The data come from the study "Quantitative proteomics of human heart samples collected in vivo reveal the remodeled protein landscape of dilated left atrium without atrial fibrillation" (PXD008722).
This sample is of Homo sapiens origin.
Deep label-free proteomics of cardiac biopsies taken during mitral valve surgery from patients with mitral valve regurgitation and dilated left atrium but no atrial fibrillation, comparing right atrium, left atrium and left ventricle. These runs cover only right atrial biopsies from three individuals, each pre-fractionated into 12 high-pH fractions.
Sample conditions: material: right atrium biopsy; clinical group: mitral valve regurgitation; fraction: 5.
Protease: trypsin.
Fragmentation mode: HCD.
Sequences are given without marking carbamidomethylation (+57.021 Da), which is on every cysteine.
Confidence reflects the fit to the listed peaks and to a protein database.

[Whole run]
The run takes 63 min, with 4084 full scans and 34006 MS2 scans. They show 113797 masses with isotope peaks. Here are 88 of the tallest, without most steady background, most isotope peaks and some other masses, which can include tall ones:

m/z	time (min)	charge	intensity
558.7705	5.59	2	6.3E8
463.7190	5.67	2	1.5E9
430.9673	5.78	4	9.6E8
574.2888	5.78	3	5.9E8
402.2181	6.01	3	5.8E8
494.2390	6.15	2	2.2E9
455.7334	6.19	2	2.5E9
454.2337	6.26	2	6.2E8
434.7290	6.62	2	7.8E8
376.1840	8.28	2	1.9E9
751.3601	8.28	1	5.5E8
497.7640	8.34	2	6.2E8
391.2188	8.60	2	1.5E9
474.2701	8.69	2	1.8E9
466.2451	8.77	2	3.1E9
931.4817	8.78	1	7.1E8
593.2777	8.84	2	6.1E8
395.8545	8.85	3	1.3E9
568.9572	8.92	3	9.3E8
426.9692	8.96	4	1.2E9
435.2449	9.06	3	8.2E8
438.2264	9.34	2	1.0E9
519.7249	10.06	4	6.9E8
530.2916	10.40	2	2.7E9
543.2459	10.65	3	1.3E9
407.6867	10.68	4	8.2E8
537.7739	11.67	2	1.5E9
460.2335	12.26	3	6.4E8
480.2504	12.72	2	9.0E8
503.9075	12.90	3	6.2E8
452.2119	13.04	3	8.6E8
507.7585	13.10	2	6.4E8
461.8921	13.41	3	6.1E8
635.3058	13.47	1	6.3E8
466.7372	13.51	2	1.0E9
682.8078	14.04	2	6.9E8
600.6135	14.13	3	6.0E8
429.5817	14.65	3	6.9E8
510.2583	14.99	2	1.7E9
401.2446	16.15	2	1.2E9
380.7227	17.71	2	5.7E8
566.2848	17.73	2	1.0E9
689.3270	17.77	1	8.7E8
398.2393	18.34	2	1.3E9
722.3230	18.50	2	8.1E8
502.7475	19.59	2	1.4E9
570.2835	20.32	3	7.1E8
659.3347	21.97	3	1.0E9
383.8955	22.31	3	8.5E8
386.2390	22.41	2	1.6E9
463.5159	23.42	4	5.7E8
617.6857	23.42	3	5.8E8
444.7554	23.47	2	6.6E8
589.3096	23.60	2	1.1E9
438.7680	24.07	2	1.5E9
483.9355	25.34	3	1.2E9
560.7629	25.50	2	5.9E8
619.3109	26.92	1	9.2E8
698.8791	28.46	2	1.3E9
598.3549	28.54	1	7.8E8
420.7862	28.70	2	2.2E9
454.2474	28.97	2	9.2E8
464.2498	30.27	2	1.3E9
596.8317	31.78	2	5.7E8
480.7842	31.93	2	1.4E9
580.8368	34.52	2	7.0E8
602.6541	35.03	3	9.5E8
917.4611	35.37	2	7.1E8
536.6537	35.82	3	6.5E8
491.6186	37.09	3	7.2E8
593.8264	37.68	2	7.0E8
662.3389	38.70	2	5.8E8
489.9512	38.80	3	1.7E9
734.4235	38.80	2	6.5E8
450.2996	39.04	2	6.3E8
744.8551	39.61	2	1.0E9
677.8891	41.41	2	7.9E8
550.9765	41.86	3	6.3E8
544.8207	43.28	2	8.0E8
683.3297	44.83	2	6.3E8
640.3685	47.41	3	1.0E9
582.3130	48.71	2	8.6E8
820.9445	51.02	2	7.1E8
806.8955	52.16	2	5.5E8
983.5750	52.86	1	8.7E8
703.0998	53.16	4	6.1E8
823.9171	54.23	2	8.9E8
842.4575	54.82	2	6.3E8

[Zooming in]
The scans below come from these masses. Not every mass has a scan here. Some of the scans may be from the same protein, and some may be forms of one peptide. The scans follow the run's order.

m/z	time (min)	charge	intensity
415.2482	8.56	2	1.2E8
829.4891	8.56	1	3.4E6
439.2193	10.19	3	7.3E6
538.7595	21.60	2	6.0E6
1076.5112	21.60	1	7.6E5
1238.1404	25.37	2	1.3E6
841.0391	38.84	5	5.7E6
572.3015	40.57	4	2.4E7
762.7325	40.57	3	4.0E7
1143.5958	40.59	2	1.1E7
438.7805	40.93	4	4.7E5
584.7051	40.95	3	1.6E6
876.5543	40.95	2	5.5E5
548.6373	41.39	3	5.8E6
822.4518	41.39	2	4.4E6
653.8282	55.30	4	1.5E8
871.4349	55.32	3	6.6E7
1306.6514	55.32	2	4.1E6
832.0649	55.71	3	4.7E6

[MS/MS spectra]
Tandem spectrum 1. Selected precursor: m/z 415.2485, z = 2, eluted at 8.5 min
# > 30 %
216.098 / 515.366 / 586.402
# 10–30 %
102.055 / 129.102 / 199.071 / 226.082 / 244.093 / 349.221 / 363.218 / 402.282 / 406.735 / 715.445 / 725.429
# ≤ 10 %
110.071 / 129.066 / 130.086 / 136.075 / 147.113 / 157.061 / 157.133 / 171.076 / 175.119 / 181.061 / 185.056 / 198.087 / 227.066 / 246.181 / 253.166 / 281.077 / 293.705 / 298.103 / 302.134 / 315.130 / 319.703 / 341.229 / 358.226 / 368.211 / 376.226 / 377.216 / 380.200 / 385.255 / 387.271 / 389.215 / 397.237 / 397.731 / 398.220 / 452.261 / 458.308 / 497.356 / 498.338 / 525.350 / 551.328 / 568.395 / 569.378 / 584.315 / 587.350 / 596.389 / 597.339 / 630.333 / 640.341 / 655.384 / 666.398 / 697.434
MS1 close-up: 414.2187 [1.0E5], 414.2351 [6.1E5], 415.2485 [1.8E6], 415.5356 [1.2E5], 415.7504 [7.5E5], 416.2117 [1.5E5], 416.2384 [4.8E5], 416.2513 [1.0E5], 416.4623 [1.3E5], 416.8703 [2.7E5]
Marked peaks: {"102.055": "E immonium", "129.102": "y1-H2O", "130.086": "y1-NH3", "147.113": "y1", "216.098": "a2", "226.082": "b2-H2O", "227.066": "b2-NH3", "244.093": "b2", "246.181": "y2", "293.705": "y5^2", "298.103": "b3-NH3", "315.130": "b3", "341.229": "int(ALR)", "349.221": "y6-H2O^2", "358.226": "y6^2", "385.255": "y3-NH3", "402.282": "y3", "406.735": "parent-NH3^2", "497.356": "y4-H2O", "498.338": "y4-NH3", "515.366": "y4", "569.378": "y5-NH3", "584.315": "b5", "586.402": "y5", "697.434": "y6-H2O", "715.445": "y6"}
Assignment: NEALRVK, secure
Source protein: Myosin-7 (MYH7, P12883)

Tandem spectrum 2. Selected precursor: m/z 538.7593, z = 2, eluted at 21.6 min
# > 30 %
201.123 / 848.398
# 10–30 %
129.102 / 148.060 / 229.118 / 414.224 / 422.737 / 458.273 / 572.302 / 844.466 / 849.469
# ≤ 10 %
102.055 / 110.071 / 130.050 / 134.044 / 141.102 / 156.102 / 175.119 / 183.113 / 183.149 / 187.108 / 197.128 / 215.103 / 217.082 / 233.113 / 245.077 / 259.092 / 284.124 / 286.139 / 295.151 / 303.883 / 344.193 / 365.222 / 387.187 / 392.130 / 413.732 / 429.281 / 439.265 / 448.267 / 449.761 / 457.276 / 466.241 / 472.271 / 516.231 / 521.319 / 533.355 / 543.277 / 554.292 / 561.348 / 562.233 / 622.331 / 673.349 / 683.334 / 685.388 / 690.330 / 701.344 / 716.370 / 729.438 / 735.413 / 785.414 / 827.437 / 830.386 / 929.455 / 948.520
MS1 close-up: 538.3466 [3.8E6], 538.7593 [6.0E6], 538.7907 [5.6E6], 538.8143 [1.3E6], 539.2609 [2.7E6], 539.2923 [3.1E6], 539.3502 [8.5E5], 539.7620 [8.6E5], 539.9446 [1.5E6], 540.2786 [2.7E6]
Marked peaks: {"102.055": "E immonium", "130.050": "y1-H2O", "148.060": "y1", "201.123": "a2", "217.082": "int(N[+0.9840]E-CO)", "229.118": "b2", "245.077": "int(N[+0.9840]E)", "259.092": "y2-H2O", "286.139": "b3", "344.193": "int(GTKG)", "387.187": "b4", "392.130": "y3", "554.292": "b6-H2O", "562.233": "y5", "572.302": "b6", "685.388": "b7", "690.330": "y6", "830.386": "y8-H2O", "848.398": "y8", "929.455": "b9"}
Assignment: DIGTKGLN[+0.9840]EE, secure
Source protein: Myosin-7 (MYH7, P12883)

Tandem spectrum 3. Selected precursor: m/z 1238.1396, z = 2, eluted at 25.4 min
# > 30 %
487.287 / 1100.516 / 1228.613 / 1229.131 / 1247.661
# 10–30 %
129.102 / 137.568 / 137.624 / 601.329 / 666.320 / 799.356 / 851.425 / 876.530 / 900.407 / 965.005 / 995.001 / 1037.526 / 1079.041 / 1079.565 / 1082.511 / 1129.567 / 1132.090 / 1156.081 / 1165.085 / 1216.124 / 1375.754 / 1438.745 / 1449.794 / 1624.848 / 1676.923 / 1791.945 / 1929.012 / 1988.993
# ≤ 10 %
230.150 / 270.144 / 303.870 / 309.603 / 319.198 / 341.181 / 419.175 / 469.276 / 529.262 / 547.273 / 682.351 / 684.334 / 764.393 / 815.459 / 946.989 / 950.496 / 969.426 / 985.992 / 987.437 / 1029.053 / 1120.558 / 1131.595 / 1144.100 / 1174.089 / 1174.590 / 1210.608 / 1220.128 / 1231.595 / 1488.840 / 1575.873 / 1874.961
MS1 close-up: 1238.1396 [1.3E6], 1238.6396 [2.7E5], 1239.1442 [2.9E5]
Marked peaks: {"129.102": "y1-H2O", "230.150": "int(TK)", "270.144": "int(PAT)", "319.198": "y3", "341.181": "int(PATA)", "419.175": "b4", "469.276": "y5-H2O", "487.287": "y5", "529.262": "b5-H2O", "547.273": "b5", "601.329": "y6", "666.320": "b6-H2O", "684.334": "b6", "764.393": "y7", "799.356": "b7", "851.425": "y8", "900.407": "b8", "950.496": "y9", "965.005": "y18^2", "969.426": "b9-H2O", "985.992": "b18-H2O^2", "987.437": "b9", "995.001": "b18^2", "1029.053": "y19^2", "1037.526": "y10", "1079.041": "b20^2", "1082.511": "b10-H2O", "1100.516": "b10", "1120.558": "b21-H2O^2", "1129.567": "b21^2", "1144.100": "y21^2", "1156.081": "b22-H2O^2", "1165.085": "b22^2", "1210.608": "b11-H2O", "1228.613": "b11", "1229.131": "parent-H2O^2", "1247.661": "y12", "1375.754": "y13", "1438.745": "b13", "1488.840": "y14", "1575.873": "y15", "1624.848": "b15", "1676.923": "y16", "1791.945": "y17", "1874.961": "b17", "1929.012": "y18", "1988.993": "b18"}
Assignment: TSETKHDTSLKPISVSYNPATAK, secure
Source protein: Carbonic anhydrase 1 (CA1, P00915)

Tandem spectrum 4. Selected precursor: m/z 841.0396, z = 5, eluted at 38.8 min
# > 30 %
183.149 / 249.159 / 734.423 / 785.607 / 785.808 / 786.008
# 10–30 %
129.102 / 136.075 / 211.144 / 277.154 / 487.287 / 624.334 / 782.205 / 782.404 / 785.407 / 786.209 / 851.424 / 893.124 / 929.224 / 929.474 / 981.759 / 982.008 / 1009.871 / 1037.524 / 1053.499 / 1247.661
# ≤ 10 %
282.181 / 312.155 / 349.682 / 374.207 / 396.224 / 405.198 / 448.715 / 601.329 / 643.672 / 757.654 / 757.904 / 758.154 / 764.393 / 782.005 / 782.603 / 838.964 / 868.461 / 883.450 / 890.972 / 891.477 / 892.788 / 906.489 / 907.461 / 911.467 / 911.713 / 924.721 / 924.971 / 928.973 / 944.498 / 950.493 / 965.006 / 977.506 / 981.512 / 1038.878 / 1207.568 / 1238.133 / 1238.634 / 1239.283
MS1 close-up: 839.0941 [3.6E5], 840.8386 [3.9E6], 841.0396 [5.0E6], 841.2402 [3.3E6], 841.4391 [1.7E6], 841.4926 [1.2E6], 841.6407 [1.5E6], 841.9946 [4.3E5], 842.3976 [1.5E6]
Marked peaks: {"129.102": "y1-H2O", "136.075": "Y immonium", "249.159": "a2", "277.154": "b2", "282.181": "int(PIA)", "312.155": "int(PVD)", "374.207": "b3", "396.224": "int(PIAN)", "487.287": "b4", "601.329": "y6", "624.334": "y12^2", "643.672": "y18^3", "764.393": "y7", "785.407": "y37^5", "785.607": "y37^5 isotope", "785.808": "y37^5 2nd isotope", "786.008": "y37^5 3rd isotope", "838.964": "y16^2", "851.424": "y8", "868.461": "y24^3", "944.498": "y26^3", "950.493": "y9", "965.006": "y18^2", "1009.871": "y28^3", "1037.524": "y10", "1038.878": "y29^3", "1238.133": "y23^2", "1238.634": "y23^2 isotope", "1247.661": "y12"}
Assignment: LYPIANGNNQSPVDIKTSETKHDTSLKPISVSYNPATAK picked at isotope +2, favoured; alternatively LYPIAN[+0.9840]GNNQSPVDIKTSETKHDTSLKPISVSYNPATAK picked at isotope +1, outside chance
A deamidated peptide is hard to tell from a heavier isotope of the unmodified one.
Source protein: Carbonic anhydrase 1 (CA1, P00915)

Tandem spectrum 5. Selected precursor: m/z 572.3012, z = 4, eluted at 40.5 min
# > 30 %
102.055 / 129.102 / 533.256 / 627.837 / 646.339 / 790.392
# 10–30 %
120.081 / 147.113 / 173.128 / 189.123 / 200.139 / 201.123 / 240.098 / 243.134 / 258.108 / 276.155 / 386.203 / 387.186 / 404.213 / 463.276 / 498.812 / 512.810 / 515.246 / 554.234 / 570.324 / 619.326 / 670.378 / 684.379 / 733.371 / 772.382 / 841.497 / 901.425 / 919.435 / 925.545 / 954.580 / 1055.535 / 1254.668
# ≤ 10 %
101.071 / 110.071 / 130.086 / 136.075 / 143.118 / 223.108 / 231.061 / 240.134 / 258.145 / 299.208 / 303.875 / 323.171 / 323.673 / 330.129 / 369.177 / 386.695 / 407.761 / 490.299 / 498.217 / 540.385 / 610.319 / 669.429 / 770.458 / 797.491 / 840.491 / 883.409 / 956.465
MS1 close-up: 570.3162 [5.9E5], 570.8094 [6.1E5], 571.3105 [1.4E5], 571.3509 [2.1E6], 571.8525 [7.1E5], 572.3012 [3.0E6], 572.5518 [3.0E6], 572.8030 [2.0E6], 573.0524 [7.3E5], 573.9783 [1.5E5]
Marked peaks: {"101.071": "Q immonium", "102.055": "E immonium", "129.102": "y1-H2O", "130.086": "y1-NH3", "147.113": "y1", "173.128": "int(SL-CO)", "200.139": "b2", "201.123": "int(SL)", "231.061": "int(DD)", "240.098": "int(EQ-H2O)", "243.134": "int(LE)", "258.108": "int(EQ)", "258.145": "y2-H2O", "276.155": "y2", "299.208": "b3", "323.673": "y5^2", "330.129": "int(VDD)", "386.203": "y3-H2O", "386.695": "y7-H2O^2", "387.186": "y3-NH3", "404.213": "y3", "463.276": "b8^2", "512.810": "b9^2", "515.246": "y4-H2O", "533.256": "y4", "540.385": "b5", "570.324": "b10^2", "619.326": "b11-NH3^2", "627.837": "b11^2", "646.339": "y5", "669.429": "b6", "684.379": "b12^2", "733.371": "y6", "772.382": "y7-H2O", "790.392": "y7", "797.491": "b7", "901.425": "y8-H2O", "919.435": "y8", "925.545": "b8", "1254.668": "b11"}
Assignment: AKVKLEQQVDDLEGSLEQEK, secure
Source protein: Myosin-7 (MYH7, P12883)

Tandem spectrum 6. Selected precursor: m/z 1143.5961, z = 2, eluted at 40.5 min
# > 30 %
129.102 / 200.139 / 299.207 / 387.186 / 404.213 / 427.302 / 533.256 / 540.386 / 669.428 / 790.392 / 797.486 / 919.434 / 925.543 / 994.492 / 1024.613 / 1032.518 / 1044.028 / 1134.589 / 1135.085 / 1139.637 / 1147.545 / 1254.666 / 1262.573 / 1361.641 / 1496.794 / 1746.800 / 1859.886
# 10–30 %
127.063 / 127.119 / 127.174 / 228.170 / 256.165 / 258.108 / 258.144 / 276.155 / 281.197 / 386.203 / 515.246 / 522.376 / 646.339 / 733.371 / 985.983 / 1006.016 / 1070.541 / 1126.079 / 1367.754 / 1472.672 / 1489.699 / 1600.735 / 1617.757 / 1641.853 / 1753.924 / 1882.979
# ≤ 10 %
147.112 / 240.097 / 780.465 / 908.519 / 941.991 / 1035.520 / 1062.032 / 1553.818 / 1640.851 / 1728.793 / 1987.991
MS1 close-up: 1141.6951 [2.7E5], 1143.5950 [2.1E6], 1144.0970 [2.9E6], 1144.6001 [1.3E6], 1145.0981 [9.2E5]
Same neutral mass as scan 5, at another charge and at about the same time. Shared peaks include that scan's y1, y2, y3, y4, y5, y6, y7 and y8.
Marked peaks: {"129.102": "y1-H2O", "147.112": "y1", "200.139": "b2", "228.170": "int(KV)", "240.097": "int(EQ-H2O)", "258.108": "int(EQ)", "258.144": "y2-H2O", "276.155": "y2", "281.197": "b3-H2O", "299.207": "b3", "386.203": "y3-H2O", "387.186": "y3-NH3", "404.213": "y3", "427.302": "b4", "515.246": "y4-H2O", "522.376": "b5-H2O", "533.256": "y4", "540.386": "b5", "646.339": "y5", "669.428": "b6", "733.371": "y6", "780.465": "b7-NH3", "790.392": "y7", "797.486": "b7", "908.519": "b8-NH3", "919.434": "y8", "925.543": "b8", "941.991": "b17^2", "985.983": "y17-NH3^2", "994.492": "y17^2", "1006.016": "b18^2", "1024.613": "b9", "1032.518": "y9", "1035.520": "y18-NH3^2", "1044.028": "y18^2", "1062.032": "b19-NH3^2", "1070.541": "b19^2", "1134.589": "parent-H2O^2", "1135.085": "parent-NH3^2", "1139.637": "b10", "1147.545": "y10", "1254.666": "b11", "1262.573": "y11", "1361.641": "y12", "1367.754": "b12", "1472.672": "y13-NH3", "1489.699": "y13", "1496.794": "b13", "1553.818": "b14", "1600.735": "y14-NH3", "1617.757": "y14", "1640.851": "b15", "1641.853": "b15 isotope", "1728.793": "y15-H2O", "1746.800": "y15", "1753.924": "b16", "1859.886": "y16", "1882.979": "b17", "1987.991": "y17"}
Assignment: AKVKLEQQVDDLEGSLEQEK, secure
Source protein: Myosin-7 (MYH7, P12883)

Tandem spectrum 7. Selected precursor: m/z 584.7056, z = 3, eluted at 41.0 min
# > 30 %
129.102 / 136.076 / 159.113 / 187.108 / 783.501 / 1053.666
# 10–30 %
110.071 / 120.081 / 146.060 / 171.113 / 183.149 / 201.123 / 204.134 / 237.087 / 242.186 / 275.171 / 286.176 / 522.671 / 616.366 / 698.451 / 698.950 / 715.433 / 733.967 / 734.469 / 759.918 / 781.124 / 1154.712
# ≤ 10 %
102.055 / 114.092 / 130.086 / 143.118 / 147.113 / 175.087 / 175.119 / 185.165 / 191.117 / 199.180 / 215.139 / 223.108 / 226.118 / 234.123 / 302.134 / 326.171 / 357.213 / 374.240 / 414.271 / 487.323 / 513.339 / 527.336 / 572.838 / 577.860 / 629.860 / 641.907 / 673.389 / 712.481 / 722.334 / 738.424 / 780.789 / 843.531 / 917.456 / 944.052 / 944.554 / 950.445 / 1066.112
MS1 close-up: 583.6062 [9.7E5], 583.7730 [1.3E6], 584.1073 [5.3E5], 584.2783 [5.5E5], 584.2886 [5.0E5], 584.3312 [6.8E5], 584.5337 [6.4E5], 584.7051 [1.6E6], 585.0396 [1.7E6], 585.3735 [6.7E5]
Marked peaks: {"102.055": "E immonium", "129.102": "y1-H2O", "130.086": "y1-NH3", "143.118": "int(VA-CO)", "147.113": "y1", "159.113": "a2", "171.113": "int(VA)", "187.108": "b2", "204.134": "y2", "242.186": "int(LK)", "275.171": "y3", "286.176": "b3", "357.213": "b4", "374.240": "y4", "414.271": "int(ALKT)", "487.323": "y5", "522.671": "y15^3", "527.336": "y10^2", "577.860": "y11^2", "616.366": "y6", "641.907": "y12^2", "698.451": "y13^2", "698.950": "y13^2 isotope", "715.433": "y7", "733.967": "y14^2", "734.469": "y14^2 isotope", "783.501": "y15^2", "843.531": "y8", "1053.666": "y10", "1154.712": "y11"}
Assignment: SVVALKTPIKVELVAGK, secure
Source protein: CDGSH iron-sulfur domain-containing protein 3, mitochondrial (CISD3, P0C7P0)

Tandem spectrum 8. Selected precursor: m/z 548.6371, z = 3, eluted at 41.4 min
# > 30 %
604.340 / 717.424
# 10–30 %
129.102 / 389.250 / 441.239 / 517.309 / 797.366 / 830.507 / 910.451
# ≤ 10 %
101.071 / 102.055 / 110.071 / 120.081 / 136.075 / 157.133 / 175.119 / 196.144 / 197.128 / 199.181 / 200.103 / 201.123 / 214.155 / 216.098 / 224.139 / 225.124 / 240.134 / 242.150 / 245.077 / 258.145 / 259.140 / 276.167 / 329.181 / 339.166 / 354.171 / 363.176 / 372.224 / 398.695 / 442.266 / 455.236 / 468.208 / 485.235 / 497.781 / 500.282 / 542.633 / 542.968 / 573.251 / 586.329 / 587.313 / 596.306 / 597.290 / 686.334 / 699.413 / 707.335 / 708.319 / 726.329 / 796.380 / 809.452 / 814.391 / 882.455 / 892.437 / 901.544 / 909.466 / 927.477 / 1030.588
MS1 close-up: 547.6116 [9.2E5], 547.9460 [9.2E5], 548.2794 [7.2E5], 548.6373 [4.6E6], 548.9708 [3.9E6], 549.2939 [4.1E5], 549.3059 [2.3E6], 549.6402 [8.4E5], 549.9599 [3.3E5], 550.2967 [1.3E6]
Marked peaks: {"101.071": "a1", "102.055": "E immonium", "175.119": "y1", "201.123": "int(IS)", "214.155": "a2", "216.098": "int(SQ)", "224.139": "b2-H2O", "225.124": "b2-NH3", "240.134": "int(EK-H2O)", "242.150": "b2", "245.077": "int(DE)", "258.145": "int(EK)", "259.140": "y2-NH3", "276.167": "y2", "329.181": "a3", "339.166": "b3-H2O", "363.176": "b6-H2O^2", "372.224": "y3-NH3", "389.250": "y3", "398.695": "b7-H2O^2", "442.266": "int(KEAL)", "455.236": "b8-H2O^2", "468.208": "b4-H2O", "500.282": "y4-NH3", "517.309": "y4", "542.633": "parent-H2O^3", "542.968": "parent-H2O^3 isotope", "586.329": "y5-H2O", "587.313": "y5-NH3", "596.306": "b5-H2O", "597.290": "b5-NH3", "604.340": "y5", "699.413": "y6-H2O", "717.424": "y6", "726.329": "b6-NH3", "796.380": "b7-H2O", "797.366": "b7-NH3", "814.391": "b7", "830.507": "y7", "901.544": "y8", "909.466": "b8-H2O", "910.451": "b8-NH3", "927.477": "b8", "1030.588": "y9"}
Assignment: QLDEKEALISQLTR, secure
Source protein: Myosin-7 (MYH7, P12883)

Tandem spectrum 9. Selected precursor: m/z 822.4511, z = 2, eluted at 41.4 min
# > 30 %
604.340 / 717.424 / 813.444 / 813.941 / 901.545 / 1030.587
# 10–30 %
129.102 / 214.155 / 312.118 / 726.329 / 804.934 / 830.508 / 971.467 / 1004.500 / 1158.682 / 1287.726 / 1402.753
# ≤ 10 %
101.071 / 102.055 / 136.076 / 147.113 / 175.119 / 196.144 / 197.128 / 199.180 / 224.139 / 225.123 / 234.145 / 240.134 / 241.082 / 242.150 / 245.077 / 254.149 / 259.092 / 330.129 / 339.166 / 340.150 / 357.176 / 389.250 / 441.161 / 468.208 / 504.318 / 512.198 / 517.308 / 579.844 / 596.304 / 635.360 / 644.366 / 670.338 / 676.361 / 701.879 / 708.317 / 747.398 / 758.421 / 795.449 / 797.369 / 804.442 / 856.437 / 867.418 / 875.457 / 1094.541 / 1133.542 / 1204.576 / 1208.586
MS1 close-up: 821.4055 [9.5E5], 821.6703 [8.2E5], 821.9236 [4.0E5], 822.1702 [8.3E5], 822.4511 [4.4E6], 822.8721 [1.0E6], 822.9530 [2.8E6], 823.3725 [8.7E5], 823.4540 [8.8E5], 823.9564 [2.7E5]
Same neutral mass as scan 8, at another charge and at about the same time. Shared peaks include scan 8's y1, y3, y4, y5, y6, y7, y8 and y9.
Marked peaks: {"101.071": "a1", "102.055": "E immonium", "175.119": "y1", "214.155": "a2", "224.139": "b2-H2O", "225.123": "b2-NH3", "242.150": "b2", "245.077": "int(DE)", "339.166": "b3-H2O", "340.150": "b3-NH3", "357.176": "b3", "389.250": "y3", "468.208": "b4-H2O", "517.308": "y4", "579.844": "y10^2", "596.304": "b5-H2O", "604.340": "y5", "635.360": "y11-H2O^2", "644.366": "y11^2", "676.361": "b12-NH3^2", "701.879": "y12^2", "717.424": "y6", "726.329": "b6-NH3", "758.421": "y13^2", "797.369": "b7-NH3", "813.444": "parent-H2O^2", "813.941": "parent-NH3^2", "830.508": "y7", "901.545": "y8", "1030.587": "y9", "1158.682": "y10", "1287.726": "y11", "1402.753": "y12"}
Assignment: QLDEKEALISQLTR, secure
Source protein: Myosin-7 (MYH7, P12883)

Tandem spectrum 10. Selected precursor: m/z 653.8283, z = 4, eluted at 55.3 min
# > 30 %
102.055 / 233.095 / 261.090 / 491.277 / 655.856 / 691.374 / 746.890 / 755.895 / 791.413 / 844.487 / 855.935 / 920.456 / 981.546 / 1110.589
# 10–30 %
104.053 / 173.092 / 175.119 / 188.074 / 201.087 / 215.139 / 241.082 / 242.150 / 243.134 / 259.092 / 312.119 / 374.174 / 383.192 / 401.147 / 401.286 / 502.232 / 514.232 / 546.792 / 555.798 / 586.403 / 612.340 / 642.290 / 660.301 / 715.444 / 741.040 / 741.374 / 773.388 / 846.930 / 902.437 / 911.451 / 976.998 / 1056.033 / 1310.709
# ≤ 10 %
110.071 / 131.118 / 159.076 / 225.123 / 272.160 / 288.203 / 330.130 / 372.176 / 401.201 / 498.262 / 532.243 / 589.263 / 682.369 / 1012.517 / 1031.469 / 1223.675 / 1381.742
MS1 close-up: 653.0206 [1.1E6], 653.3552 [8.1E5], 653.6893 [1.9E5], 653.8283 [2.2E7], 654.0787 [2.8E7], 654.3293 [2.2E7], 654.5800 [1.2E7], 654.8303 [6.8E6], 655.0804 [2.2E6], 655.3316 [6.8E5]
Marked peaks: {"102.055": "E immonium", "104.053": "M immonium", "110.071": "H immonium", "159.076": "int(SA)", "173.092": "int(EA-CO)", "175.119": "y1", "201.087": "int(EA)", "215.139": "int(EL-CO)", "225.123": "int(EL-H2O)", "233.095": "a2", "241.082": "int(EE-H2O)", "242.150": "int(LQ)", "243.134": "int(EL)", "259.092": "int(EE)", "261.090": "b2", "272.160": "int(SAL)", "288.203": "y2", "312.119": "int(EEA-H2O)", "330.130": "int(EEA)", "372.176": "int(LEE)", "374.174": "b3", "401.201": "int(SALE)", "401.286": "y3", "491.277": "y8^2", "502.232": "b4", "546.792": "y9-H2O^2", "555.798": "y9^2", "586.403": "y5", "589.263": "b5", "612.340": "y10^2", "642.290": "b6-H2O", "655.856": "y11^2", "660.301": "b6", "682.369": "y12-H2O^2", "691.374": "y12^2", "715.444": "y6", "746.890": "y13-H2O^2", "755.895": "y13^2", "773.388": "b7", "791.413": "y14^2", "844.487": "y7", "846.930": "y15-H2O^2", "855.935": "y15^2", "911.451": "y16-H2O^2", "920.456": "y16^2", "976.998": "y17^2", "981.546": "y8", "1012.517": "y18^2", "1031.469": "b9", "1056.033": "y19^2", "1110.589": "y9", "1223.675": "y10", "1310.709": "y11", "1381.742": "y12"}
Assignment: MELQSALEEAEASLEHEEGKILR, secure
Source protein: Myosin-7 (MYH7, P12883)

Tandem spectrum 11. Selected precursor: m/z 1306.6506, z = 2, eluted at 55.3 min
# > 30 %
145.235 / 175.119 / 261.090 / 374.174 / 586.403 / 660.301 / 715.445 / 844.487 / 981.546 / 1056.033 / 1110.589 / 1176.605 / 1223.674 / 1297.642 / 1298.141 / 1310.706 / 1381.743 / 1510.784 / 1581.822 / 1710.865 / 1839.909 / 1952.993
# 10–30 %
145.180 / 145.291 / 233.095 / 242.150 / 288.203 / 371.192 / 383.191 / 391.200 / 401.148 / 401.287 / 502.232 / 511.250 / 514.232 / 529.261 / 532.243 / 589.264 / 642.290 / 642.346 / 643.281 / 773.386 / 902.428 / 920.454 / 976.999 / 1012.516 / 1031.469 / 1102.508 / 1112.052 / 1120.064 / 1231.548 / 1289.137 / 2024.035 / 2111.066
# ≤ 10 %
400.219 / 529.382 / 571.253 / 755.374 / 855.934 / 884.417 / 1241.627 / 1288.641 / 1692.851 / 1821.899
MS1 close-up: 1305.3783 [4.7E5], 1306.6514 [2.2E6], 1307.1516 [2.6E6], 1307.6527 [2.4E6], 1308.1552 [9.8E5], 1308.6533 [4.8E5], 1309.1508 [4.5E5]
The same neutral mass as scan 10, at another charge and at about the same time. Shared peaks include scan 10's y10, y11, y12, y15^2, y16^2, y17^2, y18^2 and y19^2.
Marked peaks: {"175.119": "y1", "233.095": "a2", "242.150": "int(LQ)", "261.090": "b2", "288.203": "y2", "371.192": "int(ELQ)", "374.174": "b3", "400.219": "int(LQSA)", "401.287": "y3", "502.232": "b4", "529.382": "y4", "571.253": "b5-H2O", "586.403": "y5", "589.264": "b5", "642.290": "b6-H2O", "643.281": "b6-NH3", "660.301": "b6", "715.445": "y6", "755.374": "b7-H2O", "773.386": "b7", "844.487": "y7", "855.934": "y15^2", "884.417": "b8-H2O", "902.428": "b8", "920.454": "y16^2", "976.999": "y17^2", "981.546": "y8", "1012.516": "y18^2", "1031.469": "b9", "1056.033": "y19^2", "1102.508": "b10", "1110.589": "y9", "1120.064": "y20^2", "1176.605": "y21^2", "1223.674": "y10", "1231.548": "b11", "1297.642": "parent-H2O^2", "1298.141": "parent-NH3^2", "1310.706": "y11", "1381.743": "y12", "1510.784": "y13", "1581.822": "y14", "1692.851": "y15-H2O", "1710.865": "y15", "1821.899": "y16-H2O", "1839.909": "y16", "1952.993": "y17", "2024.035": "y18", "2111.066": "y19"}
Assignment: MELQSALEEAEASLEHEEGKILR, secure
Source protein: Myosin-7 (MYH7, P12883)

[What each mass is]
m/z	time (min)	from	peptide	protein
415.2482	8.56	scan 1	NEALRVK	MYH7
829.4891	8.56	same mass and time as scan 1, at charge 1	NEALRVK	MYH7
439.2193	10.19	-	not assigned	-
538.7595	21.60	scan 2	DIGTKGLN[+0.9840]EE	MYH7
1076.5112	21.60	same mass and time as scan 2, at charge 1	DIGTKGLN[+0.9840]EE	MYH7
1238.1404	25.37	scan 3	TSETKHDTSLKPISVSYNPATAK	CA1
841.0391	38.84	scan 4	LYPIANGNNQSPVDIKTSETKHDTSLKPISVSYNPATAK picked at isotope +2 (uncertain)	CA1
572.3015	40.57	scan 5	AKVKLEQQVDDLEGSLEQEK	MYH7
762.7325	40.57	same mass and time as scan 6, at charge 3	AKVKLEQQVDDLEGSLEQEK	MYH7
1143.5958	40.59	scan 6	AKVKLEQQVDDLEGSLEQEK	MYH7
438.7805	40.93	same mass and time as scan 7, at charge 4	SVVALKTPIKVELVAGK	CISD3
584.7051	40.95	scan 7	SVVALKTPIKVELVAGK	CISD3
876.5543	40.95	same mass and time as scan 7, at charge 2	SVVALKTPIKVELVAGK	CISD3
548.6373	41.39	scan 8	QLDEKEALISQLTR	MYH7
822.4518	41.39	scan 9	QLDEKEALISQLTR	MYH7
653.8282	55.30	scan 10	MELQSALEEAEASLEHEEGKILR	MYH7
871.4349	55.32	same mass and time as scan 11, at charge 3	MELQSALEEAEASLEHEEGKILR	MYH7
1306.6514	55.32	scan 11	MELQSALEEAEASLEHEEGKILR	MYH7
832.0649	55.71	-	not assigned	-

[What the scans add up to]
- Scans 1, 2, 5, 6, 8, 9, 10 and 11: 5 peptides of Myosin-7 (MYH7, P12883). These scans cover residues 1023-1042, 1290-1303, 1538-1560, 1609-1615 and 1926-1935 of its 1935 residues.
- Scans 3 and 4: 2 peptides of Carbonic anhydrase 1 (CA1, P00915). These scans cover residues 20-58 of its 261 residues.